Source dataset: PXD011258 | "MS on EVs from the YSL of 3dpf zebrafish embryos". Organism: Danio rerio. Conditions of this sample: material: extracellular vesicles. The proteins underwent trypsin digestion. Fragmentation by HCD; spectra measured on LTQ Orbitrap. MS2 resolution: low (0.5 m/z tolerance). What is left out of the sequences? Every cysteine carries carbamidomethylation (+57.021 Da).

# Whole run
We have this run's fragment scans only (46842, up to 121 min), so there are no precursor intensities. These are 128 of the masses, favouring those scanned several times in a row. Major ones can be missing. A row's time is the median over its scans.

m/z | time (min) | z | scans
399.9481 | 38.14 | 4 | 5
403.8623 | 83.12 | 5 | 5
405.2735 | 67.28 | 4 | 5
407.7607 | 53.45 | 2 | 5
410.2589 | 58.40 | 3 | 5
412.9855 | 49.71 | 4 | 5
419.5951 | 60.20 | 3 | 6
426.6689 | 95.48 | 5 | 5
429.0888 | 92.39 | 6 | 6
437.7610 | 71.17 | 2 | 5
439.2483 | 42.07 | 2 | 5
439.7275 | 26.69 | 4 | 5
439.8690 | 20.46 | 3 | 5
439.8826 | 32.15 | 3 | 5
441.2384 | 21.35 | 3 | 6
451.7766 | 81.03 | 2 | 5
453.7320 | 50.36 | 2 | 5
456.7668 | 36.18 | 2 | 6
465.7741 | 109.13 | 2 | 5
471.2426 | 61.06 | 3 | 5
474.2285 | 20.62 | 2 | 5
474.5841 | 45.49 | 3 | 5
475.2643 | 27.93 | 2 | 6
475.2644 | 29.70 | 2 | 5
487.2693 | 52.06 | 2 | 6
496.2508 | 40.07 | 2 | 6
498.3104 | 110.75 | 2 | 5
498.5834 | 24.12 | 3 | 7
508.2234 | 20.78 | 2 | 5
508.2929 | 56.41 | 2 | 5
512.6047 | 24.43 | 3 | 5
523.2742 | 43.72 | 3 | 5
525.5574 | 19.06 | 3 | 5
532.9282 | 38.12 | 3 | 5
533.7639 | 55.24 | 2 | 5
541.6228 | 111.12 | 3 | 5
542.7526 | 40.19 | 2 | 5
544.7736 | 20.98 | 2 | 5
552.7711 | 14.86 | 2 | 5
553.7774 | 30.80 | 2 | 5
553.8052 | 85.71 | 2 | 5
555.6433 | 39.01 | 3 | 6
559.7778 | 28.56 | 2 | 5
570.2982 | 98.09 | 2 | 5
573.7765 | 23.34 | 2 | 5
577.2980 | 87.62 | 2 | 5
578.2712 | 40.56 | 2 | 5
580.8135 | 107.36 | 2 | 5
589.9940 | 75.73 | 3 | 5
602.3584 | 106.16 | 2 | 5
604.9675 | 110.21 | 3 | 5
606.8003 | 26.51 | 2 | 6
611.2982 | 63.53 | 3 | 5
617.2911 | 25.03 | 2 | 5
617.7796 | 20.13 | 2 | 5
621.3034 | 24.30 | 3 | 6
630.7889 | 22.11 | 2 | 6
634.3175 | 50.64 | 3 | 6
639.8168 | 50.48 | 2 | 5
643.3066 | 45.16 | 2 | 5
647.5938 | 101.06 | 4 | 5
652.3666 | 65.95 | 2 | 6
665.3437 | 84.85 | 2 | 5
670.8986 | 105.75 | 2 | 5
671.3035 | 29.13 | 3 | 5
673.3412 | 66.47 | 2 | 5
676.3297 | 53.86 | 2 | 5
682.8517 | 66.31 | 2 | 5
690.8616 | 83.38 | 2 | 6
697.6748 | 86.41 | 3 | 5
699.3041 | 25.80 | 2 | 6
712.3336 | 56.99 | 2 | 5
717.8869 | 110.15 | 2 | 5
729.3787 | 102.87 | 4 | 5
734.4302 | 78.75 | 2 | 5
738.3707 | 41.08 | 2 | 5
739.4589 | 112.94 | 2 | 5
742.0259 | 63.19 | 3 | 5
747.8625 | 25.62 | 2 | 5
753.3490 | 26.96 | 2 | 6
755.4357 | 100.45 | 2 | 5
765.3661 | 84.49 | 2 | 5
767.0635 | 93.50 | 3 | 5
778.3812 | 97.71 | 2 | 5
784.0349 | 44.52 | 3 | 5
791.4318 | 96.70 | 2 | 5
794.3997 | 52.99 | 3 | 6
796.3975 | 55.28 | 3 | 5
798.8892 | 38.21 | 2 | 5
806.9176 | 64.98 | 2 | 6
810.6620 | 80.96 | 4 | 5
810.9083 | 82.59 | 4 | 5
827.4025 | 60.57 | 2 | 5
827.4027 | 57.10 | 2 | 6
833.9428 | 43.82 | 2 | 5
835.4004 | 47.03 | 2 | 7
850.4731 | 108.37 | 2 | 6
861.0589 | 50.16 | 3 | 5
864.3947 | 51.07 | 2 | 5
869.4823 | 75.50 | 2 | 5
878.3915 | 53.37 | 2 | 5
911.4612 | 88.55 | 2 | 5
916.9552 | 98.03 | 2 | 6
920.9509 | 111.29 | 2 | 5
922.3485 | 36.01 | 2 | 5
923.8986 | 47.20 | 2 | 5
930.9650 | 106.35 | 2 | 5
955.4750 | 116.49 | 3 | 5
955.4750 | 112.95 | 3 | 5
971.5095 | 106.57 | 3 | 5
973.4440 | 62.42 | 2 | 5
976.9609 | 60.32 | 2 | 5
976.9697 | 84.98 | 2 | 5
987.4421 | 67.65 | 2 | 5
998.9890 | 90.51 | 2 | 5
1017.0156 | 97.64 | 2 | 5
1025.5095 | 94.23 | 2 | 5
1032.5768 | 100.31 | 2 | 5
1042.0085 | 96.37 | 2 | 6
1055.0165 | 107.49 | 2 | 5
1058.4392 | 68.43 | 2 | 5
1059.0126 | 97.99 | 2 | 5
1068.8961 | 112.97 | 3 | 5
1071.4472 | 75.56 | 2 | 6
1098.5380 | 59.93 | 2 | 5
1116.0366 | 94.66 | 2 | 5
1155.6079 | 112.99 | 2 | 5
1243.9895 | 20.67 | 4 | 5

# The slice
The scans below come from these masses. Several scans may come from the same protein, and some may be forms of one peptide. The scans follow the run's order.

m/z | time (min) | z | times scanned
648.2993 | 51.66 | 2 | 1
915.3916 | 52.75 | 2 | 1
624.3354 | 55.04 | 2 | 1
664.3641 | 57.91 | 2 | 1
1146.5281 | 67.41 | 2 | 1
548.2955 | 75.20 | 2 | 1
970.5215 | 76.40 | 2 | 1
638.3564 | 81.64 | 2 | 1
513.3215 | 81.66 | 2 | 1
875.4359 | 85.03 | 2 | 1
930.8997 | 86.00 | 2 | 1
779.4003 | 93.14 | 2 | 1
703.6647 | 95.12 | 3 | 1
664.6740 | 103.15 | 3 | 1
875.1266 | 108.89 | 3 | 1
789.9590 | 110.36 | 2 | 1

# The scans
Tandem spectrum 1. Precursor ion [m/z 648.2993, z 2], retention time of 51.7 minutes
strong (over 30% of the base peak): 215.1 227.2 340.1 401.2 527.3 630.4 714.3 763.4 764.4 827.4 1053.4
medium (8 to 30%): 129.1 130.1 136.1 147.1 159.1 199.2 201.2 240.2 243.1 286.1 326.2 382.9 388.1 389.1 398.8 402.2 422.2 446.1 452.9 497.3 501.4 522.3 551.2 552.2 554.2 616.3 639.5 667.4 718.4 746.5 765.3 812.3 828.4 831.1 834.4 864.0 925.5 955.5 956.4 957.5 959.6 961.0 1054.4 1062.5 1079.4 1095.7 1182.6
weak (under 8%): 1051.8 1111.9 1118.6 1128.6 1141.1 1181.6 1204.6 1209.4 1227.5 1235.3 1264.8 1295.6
Candidates, best first:
* LEPELYESCR - 0.99
Ions assigned:
136.1,Y immonium
215.1,a2
243.1,b2
340.1,b3
422.2,y3
527.3,y8^2
551.2,y4
639.5,precursor-H2O^2
714.3,y5
827.4,y6
828.4,y6+i
956.4,y7
957.5,y7+i
1053.4,y8
1054.4,y8+i
1182.6,y9

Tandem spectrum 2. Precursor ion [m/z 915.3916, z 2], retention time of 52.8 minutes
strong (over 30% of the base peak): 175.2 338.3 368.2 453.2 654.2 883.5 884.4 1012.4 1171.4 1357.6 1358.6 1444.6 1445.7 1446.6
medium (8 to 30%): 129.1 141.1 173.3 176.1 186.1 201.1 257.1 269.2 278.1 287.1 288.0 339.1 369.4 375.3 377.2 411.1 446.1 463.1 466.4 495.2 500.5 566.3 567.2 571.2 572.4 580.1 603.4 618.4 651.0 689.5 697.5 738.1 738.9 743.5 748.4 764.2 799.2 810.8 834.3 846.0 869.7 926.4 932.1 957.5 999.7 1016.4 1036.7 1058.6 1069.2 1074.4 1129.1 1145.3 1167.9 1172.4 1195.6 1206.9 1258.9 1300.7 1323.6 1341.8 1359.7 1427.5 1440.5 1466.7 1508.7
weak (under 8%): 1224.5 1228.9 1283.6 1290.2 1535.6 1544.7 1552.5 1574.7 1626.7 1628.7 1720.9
Candidates, best first:
* GQTVSGECQGEMLDYR - 0.99
Ions assigned:
175.2,y1
186.1,b2
269.2,b3-H2O
287.1,b3
338.3,y2
368.2,b4-H2O
369.4,b4-H2O+i
453.2,y3
566.3,y4
651.0,y10^2
697.5,y5
883.5,y7
1171.4,y9
1172.4,y9+i
1283.6,y10-NH3
1300.7,y10
1357.6,y11
1444.6,y12
1445.7,y12+i
1626.7,y14-H2O

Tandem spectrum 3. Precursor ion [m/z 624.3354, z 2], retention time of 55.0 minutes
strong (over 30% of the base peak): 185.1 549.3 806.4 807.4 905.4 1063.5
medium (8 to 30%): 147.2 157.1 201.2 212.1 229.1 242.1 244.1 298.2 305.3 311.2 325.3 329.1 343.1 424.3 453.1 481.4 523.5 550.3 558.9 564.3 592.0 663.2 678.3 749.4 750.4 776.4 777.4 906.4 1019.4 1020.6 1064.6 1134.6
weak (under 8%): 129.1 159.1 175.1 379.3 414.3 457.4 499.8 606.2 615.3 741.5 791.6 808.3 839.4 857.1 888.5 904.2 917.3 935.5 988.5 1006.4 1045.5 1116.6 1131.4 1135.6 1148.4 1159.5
Candidates, best first:
* IAGTVGAEPFSAK - 0.99
Ions assigned:
129.1,y1-H2O
147.2,y1
157.1,a2
185.1,b2
201.2,y2-NH3
242.1,b3
305.3,y3
325.3,b4-H2O
343.1,b4
414.3,a5
424.3,b5-H2O
549.3,y5
550.3,y5+i
558.9,y12-H2O^2
615.3,precursor-H2O^2
678.3,y6
749.4,y7
750.4,y7+i
806.4,y8
807.4,y8+i
888.5,y9-NH3
905.4,y9
906.4,y9+i
988.5,y10-H2O
1006.4,y10
1045.5,y11-H2O
1063.5,y11
1064.6,y11+i
1116.6,y12-H2O
1134.6,y12
1135.6,y12+i

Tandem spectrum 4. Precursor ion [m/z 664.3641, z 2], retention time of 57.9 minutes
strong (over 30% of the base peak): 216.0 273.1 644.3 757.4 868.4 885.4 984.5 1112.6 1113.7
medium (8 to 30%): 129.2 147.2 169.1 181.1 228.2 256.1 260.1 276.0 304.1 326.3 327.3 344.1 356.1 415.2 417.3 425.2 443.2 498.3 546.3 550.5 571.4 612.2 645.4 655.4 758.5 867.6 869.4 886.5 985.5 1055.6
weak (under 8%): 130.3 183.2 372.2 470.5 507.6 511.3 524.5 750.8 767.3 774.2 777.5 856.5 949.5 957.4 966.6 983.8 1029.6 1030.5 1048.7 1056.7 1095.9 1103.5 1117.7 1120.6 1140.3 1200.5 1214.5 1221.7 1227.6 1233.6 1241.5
Candidates, best first:
* SQGAVQLPASELK - 0.99
Ions assigned:
147.2,y1
216.0,b2
256.1,b3-NH3
260.1,y2
273.1,b3
344.1,b4
372.2,y3-NH3
415.2,a5
425.2,b5-H2O
443.2,b5
644.3,y6
645.4,y6+i
655.4,precursor-H2O^2
757.4,y7
758.5,y7+i
868.4,y8-NH3
869.4,y8-NH3+i
885.4,y8
886.5,y8+i
966.6,y9-H2O
984.5,y9
985.5,y9+i
1055.6,y10
1056.7,y10+i
1112.6,y11
1113.7,y11+i

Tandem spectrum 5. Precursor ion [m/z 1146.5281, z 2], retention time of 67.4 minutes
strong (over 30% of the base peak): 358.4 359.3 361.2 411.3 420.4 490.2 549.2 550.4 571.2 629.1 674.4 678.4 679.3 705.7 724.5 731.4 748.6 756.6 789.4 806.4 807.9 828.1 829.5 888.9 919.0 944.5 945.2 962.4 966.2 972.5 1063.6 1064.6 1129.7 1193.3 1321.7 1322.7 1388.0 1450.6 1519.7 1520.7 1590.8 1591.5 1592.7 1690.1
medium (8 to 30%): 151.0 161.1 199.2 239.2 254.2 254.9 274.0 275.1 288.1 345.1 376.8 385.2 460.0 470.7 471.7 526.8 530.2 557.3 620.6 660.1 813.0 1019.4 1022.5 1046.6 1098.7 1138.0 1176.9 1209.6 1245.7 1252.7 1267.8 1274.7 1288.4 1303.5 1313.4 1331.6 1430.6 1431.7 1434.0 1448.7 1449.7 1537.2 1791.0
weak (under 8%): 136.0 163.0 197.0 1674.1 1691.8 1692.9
Candidates, best first:
* LCAEEVAAQEQTGQVEECLK - 0.98
Ions assigned:
345.1,b3
420.4,y3
549.2,y4
678.4,y5
944.5,a9 or y8-H2O
962.4,y8
972.5,b9
1046.6,y9-NH3
1063.6,y9
1431.7,y12-NH3
1448.7,y12
1449.7,y12+i
1519.7,y13
1590.8,y14

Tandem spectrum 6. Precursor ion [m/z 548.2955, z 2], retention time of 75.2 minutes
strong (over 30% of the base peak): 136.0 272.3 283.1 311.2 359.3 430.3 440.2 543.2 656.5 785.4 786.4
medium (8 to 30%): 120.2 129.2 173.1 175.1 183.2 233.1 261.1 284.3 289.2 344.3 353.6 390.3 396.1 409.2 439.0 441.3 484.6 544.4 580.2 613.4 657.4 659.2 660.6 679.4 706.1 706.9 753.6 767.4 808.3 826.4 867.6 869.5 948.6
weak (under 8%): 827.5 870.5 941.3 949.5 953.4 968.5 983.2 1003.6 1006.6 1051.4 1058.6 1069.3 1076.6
Candidates, best first:
* FYELIASPR - 0.99
Ions assigned:
136.0,Y immonium
175.1,y1
272.3,y2
283.1,a2
311.2,b2
359.3,y3
430.3,y4
440.2,b3
543.2,y5
544.4,y5+i
656.5,y6
657.4,y6+i
767.4,y7-H2O
785.4,y7
786.4,y7+i
948.6,y8
949.5,y8+i

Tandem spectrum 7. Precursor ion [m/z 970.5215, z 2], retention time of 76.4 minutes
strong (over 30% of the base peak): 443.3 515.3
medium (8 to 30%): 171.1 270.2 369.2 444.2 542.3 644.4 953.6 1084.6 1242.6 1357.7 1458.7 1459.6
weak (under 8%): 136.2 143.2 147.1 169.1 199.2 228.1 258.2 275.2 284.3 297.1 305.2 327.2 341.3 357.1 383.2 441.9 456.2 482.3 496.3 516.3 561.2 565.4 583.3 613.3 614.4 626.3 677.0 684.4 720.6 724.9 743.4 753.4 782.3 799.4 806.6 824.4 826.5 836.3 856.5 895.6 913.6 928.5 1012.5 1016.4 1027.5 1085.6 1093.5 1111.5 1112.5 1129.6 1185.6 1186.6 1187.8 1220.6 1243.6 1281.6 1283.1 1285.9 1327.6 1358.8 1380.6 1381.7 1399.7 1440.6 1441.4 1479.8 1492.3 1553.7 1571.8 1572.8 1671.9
Candidates, best first:
* AVVVLTDGTGVEDAAVPAQK - 0.99
Ions assigned:
143.2,a2
147.1,y1
171.1,b2
258.2,y2-NH3
270.2,b3
275.2,y2
341.3,a4
369.2,b4
443.3,y4
444.2,y4+i
482.3,b5
542.3,y5
565.4,b6-H2O
583.3,b6
613.3,y6
684.4,y7
782.3,y8-NH3
799.4,y8
856.5,b9
895.6,b10-H2O
913.6,b10
928.5,y9
1012.5,b11
1027.5,y10
1084.6,y11
1085.6,y11+i
1185.6,y12
1186.6,y12+i
1242.6,y13
1243.6,y13+i
1327.6,b14
1357.7,y14
1358.8,y14+i
1380.6,b15-H2O
1381.7,b15-H2O+i
1440.6,y15-H2O
1458.7,y15
1459.6,y15+i
1479.8,b16-H2O
1553.7,y16-H2O
1571.8,y16
1572.8,y16+i

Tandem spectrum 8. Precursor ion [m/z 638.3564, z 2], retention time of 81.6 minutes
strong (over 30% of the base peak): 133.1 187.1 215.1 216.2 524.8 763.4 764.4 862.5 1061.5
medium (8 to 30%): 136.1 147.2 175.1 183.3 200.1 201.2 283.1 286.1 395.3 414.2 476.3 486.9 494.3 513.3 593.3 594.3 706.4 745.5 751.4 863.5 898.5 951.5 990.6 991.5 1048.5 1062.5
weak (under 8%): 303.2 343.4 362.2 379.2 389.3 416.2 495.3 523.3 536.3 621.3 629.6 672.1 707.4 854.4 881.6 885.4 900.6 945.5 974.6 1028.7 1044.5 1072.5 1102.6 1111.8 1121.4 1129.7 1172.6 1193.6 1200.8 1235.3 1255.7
Candidates, best first:
* DVAQVGLVVYGR - 0.99
Ions assigned:
136.1,Y immonium
175.1,y1
187.1,a2
215.1,b2
286.1,b3
395.3,y3
414.2,b4
476.3,y4-H2O
494.3,y4
513.3,b5
593.3,y5
594.3,y5+i
629.6,precursor-H2O^2
706.4,y6
745.5,y7-H2O
763.4,y7
764.4,y7+i
862.5,y8
881.6,b9
990.6,y9
991.5,y9+i
1061.5,y10
1062.5,y10+i

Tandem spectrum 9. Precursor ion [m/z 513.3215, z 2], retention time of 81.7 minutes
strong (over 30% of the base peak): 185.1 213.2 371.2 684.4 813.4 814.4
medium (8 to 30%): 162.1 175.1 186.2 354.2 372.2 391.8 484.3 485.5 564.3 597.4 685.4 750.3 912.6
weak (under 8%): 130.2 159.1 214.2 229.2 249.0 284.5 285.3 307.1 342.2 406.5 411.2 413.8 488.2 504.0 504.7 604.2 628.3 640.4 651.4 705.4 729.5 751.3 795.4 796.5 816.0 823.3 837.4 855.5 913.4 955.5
Candidates, best first:
* LVESLIPVR - 0.99
Ions assigned:
175.1,y1
185.1,a2
213.2,b2
342.2,b3
354.2,y3-NH3
371.2,y3
372.2,y3+i
411.2,b4-H2O
484.3,y4
485.5,y4+i
597.4,y5
684.4,y6
685.4,y6+i
795.4,y7-H2O
813.4,y7
814.4,y7+i
912.6,y8
913.4,y8+i

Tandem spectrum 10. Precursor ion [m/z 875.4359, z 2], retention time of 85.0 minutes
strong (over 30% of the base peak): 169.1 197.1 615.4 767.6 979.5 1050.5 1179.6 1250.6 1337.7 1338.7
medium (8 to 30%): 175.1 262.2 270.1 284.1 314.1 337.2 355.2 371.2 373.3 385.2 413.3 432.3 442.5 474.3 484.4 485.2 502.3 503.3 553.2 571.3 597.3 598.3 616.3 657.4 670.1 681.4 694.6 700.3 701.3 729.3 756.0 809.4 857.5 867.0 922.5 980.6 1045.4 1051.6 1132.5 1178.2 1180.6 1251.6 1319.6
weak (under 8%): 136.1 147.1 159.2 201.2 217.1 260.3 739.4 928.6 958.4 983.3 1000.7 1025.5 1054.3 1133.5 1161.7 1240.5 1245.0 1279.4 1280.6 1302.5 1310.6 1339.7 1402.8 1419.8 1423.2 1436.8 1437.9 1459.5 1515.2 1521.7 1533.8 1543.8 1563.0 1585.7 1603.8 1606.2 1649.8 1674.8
Candidates, best first:
* TDPVSAEAGLDYVGISR - 0.99
Ions assigned:
136.1,Y immonium
175.1,y1
217.1,b2
262.2,y2
314.1,b3
385.2,a4
413.3,b4
432.3,y4
553.2,b6-H2O
571.3,b6
694.6,y6
700.3,b7
701.3,b7+i
767.6,y15^2
809.4,y7
922.5,y8
979.5,y9
980.6,y9+i
1050.5,y10
1051.6,y10+i
1179.6,y11
1180.6,y11+i
1250.6,y12
1251.6,y12+i
1319.6,y13-H2O
1337.7,y13
1338.7,y13+i
1419.8,y14-NH3
1436.8,y14
1437.9,y14+i
1533.8,y15

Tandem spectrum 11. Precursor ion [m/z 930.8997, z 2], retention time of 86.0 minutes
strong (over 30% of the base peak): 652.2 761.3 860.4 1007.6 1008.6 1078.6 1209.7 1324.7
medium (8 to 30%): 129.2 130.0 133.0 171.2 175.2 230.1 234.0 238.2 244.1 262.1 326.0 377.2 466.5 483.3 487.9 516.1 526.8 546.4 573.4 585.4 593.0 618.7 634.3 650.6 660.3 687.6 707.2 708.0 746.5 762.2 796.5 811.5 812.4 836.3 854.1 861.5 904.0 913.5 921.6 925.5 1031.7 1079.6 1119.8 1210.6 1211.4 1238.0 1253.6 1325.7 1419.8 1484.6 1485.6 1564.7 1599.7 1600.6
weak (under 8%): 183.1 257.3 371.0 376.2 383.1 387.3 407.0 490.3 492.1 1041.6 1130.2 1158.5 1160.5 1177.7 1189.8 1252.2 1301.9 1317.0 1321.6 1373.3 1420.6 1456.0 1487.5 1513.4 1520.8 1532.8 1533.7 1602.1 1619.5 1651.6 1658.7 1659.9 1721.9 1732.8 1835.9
Candidates, best first:
* CTDCDMAFVTSGELVR - 0.99
Ions assigned:
133.0,a1
175.2,y1
234.0,a2
244.1,b2-H2O
257.3,y2-NH3
262.1,b2
377.2,b3
387.3,y3
573.4,y5
634.3,b5-H2O
652.2,b5
660.3,y6
761.3,y7
762.2,y7+i
836.3,b7-H2O
860.4,y8
861.5,y8+i
1007.6,y9
1008.6,y9+i
1078.6,y10
1079.6,y10+i
1209.7,y11
1210.6,y11+i
1324.7,y12
1325.7,y12+i
1484.6,y13
1485.6,y13+i
1599.7,y14
1600.6,y14+i
1658.7,a15

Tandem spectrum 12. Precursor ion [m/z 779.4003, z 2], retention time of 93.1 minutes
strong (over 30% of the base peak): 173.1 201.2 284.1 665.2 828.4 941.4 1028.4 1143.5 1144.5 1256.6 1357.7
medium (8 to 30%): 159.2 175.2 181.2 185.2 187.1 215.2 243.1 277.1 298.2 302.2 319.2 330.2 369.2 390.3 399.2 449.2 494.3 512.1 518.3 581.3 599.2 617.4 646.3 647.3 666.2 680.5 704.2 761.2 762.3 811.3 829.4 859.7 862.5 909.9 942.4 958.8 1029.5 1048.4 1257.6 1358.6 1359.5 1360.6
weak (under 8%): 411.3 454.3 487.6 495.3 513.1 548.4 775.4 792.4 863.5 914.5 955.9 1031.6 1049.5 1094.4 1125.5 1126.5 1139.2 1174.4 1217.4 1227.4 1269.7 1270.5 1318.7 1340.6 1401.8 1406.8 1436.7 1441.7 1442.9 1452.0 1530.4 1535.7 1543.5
Candidates, best first:
* SITLDSIYFQAGSR - 0.99
Ions assigned:
173.1,a2
175.2,y1
201.2,b2
284.1,b3-H2O
302.2,b3
319.2,y3
390.3,y4
512.1,b5-H2O
518.3,y5
599.2,b6-H2O
617.4,b6
665.2,y6
666.2,y6+i
811.3,y7-NH3
828.4,y7
829.4,y7+i
941.4,y8
942.4,y8+i
1028.4,y9
1029.5,y9+i
1125.5,y10-H2O
1143.5,y10
1144.5,y10+i
1256.6,y11
1257.6,y11+i
1340.6,y12-NH3
1357.7,y12
1358.6,y12+i

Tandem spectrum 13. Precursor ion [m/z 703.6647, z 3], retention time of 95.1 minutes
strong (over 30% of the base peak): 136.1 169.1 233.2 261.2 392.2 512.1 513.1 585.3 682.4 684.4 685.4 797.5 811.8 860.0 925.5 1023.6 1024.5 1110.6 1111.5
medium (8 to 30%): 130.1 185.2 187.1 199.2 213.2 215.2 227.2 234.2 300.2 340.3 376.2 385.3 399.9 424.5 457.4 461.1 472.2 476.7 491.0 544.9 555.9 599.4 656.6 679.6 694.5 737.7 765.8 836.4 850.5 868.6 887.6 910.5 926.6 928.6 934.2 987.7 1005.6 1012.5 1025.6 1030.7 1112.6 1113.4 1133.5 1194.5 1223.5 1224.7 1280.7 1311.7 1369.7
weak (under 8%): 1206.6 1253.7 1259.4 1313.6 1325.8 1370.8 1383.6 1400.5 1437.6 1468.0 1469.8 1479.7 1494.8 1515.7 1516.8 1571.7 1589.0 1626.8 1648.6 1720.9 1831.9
Candidates, best first:
* M(ox)LMEDYSLSPEIVLHCR - 0.95
Ions assigned:
136.1,Y immonium
233.2,a2
261.2,b2
392.2,b3
472.2,y3
512.1,y8^2
555.9,y9^2
585.3,y4
684.4,y5
737.7,y12^2
797.5,y6
850.5,y14-H2O^2
1023.6,y8
1110.6,y9
1206.6,y10-NH3
1571.7,y13-NH3
1831.9,y15-NH3

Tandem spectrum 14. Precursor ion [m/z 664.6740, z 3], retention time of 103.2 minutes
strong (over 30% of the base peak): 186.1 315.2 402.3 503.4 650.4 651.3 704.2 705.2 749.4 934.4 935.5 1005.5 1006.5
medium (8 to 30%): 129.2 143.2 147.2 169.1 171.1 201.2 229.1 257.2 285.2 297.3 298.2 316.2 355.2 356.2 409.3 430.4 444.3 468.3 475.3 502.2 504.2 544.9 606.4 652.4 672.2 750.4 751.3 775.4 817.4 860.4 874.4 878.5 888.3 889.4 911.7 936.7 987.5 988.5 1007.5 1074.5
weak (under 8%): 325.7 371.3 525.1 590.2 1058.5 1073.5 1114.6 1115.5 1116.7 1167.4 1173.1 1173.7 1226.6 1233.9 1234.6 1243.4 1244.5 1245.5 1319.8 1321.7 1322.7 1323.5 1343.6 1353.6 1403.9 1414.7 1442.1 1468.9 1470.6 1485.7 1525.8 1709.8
Candidates, best first:
* VAPAEGFSDLAGQVFTSPAK - 0.99
Ions assigned:
129.2,y1-H2O
143.2,a2
147.2,y1
171.1,b2
201.2,y2-NH3
297.3,y3-H2O
298.2,y3-NH3
315.2,y3
325.7,y6^2
402.3,y4
468.3,b5
503.4,y5 or y10^2
525.1,b6
650.4,y6
651.3,y6+i
672.2,b7 or b14^2
749.4,y7
750.4,y7+i
860.4,y8-NH3
874.4,b9
888.3,b18^2
911.7,y18^2
934.4,y9
987.5,b10
988.5,y10-NH3
1005.5,y10
1058.5,b11
1115.5,b12
1116.7,b12+i
1226.6,b13-NH3

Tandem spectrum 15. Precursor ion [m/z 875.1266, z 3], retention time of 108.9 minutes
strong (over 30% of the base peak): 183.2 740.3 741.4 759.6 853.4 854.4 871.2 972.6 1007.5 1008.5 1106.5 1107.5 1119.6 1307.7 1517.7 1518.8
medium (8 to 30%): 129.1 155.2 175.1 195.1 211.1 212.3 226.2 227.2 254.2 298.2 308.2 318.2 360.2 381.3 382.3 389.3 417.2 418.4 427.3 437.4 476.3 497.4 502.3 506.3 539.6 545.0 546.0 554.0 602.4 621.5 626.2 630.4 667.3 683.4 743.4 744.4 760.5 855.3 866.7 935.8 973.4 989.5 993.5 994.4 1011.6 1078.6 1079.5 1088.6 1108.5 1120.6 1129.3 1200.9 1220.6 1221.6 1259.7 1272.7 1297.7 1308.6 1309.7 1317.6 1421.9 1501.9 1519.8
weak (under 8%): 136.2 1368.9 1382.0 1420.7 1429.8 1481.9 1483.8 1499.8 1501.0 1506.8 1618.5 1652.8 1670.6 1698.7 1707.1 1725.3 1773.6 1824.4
Candidates, best first:
* GHLESTDLPGVPISTFTQLQLAGNK - 0.99
Ions assigned:
129.1,y1-H2O
195.1,b2 or y4^2
308.2,b3
318.2,y3
389.3,y4
427.3,b8^2
502.3,y5
554.0,b11^2
602.4,b12^2
630.4,y6
740.3,b7
743.4,y7
759.6,y14^2
853.4,b8
854.4,b8+i
972.6,y9
973.4,y9+i
989.5,b10-H2O
1007.5,b10
1008.5,b10+i
1078.6,a11
1088.6,b11-H2O
1106.5,b11
1119.6,y10
1120.6,y10+i
1220.6,y11
1307.7,y12
1308.6,y12+i
1420.7,y13
1499.8,y14-H2O
1517.7,y14

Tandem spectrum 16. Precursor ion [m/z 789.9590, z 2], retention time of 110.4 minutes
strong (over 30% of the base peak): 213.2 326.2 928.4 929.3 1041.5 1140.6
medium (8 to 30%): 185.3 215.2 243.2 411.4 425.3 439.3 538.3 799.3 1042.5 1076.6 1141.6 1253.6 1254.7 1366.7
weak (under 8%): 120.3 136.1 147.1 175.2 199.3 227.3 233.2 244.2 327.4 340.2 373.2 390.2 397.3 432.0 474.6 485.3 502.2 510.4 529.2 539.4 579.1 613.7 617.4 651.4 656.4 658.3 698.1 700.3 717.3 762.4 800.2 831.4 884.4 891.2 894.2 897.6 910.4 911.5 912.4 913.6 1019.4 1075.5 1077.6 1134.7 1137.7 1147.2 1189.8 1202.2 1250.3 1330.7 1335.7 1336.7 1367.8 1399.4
Candidates, best first:
* VIIIVIPVDDETPR - 0.99
Ions assigned:
175.2,y1
185.3,a2
213.2,b2
326.2,b3
373.2,y3
411.4,a4
439.3,b4
485.3,y4-NH3
502.2,y4
510.4,a5
538.3,b5
539.4,b5+i
617.4,y5
651.4,b6
831.4,y7
910.4,y8-H2O
911.5,y8-NH3
928.4,y8
929.3,y8+i
1041.5,y9
1042.5,y9+i
1077.6,b10
1140.6,y10
1141.6,y10+i
1253.6,y11
1254.7,y11+i
1366.7,y12
1367.8,y12+i

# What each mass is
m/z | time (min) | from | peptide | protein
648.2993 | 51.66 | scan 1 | LEPELYESCR | glg1a
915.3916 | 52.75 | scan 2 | GQTVSGECQGEMLDYR | glg1a
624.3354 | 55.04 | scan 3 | IAGTVGAEPFSAK | frem3
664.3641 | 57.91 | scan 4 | SQGAVQLPASELK | vwa2
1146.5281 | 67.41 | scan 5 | LCAEEVAAQEQTGQVEECLK | glg1a
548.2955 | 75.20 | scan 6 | FYELIASPR | cyp2y3
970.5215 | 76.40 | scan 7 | AVVVLTDGTGVEDAAVPAQK | vwa2
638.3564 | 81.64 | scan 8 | DVAQVGLVVYGR | vwa2
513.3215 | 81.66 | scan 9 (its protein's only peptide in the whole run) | LVESLIPVR | yipf3 (rests on one peptide)
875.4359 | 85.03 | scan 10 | TDPVSAEAGLDYVGISR | frem3
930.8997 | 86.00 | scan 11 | CTDCDMAFVTSGELVR | ctcf
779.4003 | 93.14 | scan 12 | SITLDSIYFQAGSR | frem3
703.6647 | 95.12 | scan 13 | M(ox)LMEDYSLSPEIVLHCR | glg1a
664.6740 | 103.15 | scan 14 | VAPAEGFSDLAGQVFTSPAK | glg1a
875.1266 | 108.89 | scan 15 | GHLESTDLPGVPISTFTQLQLAGNK | frem3
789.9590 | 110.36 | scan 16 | VIIIVIPVDDETPR | frem3

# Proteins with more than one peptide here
- Scans 1, 2, 5, 13 and 14: 5 peptides of Golgi apparatus protein 1 (glg1a, A0A8M1PU45). These scans cover residues 383-398, 400-416, 788-797, 986-1005 and 1095-1114 of its 1149 residues.
- Scans 3, 10, 12, 15 and 16: 5 peptides of FRAS1-related extracellular matrix protein 3 precursor (frem3, B6IDE8). These scans cover residues 1243-1256, 1419-1443, 2002-2018, 2416-2429 and 2465-2477 of its 3127 residues.
- Scans 4, 7 and 8: 3 peptides of von Willebrand factor A domain-containing protein 2 (vwa2, A0AA70RFA5). These scans cover residues 162-174, 567-578 and 636-655 of its 795 residues.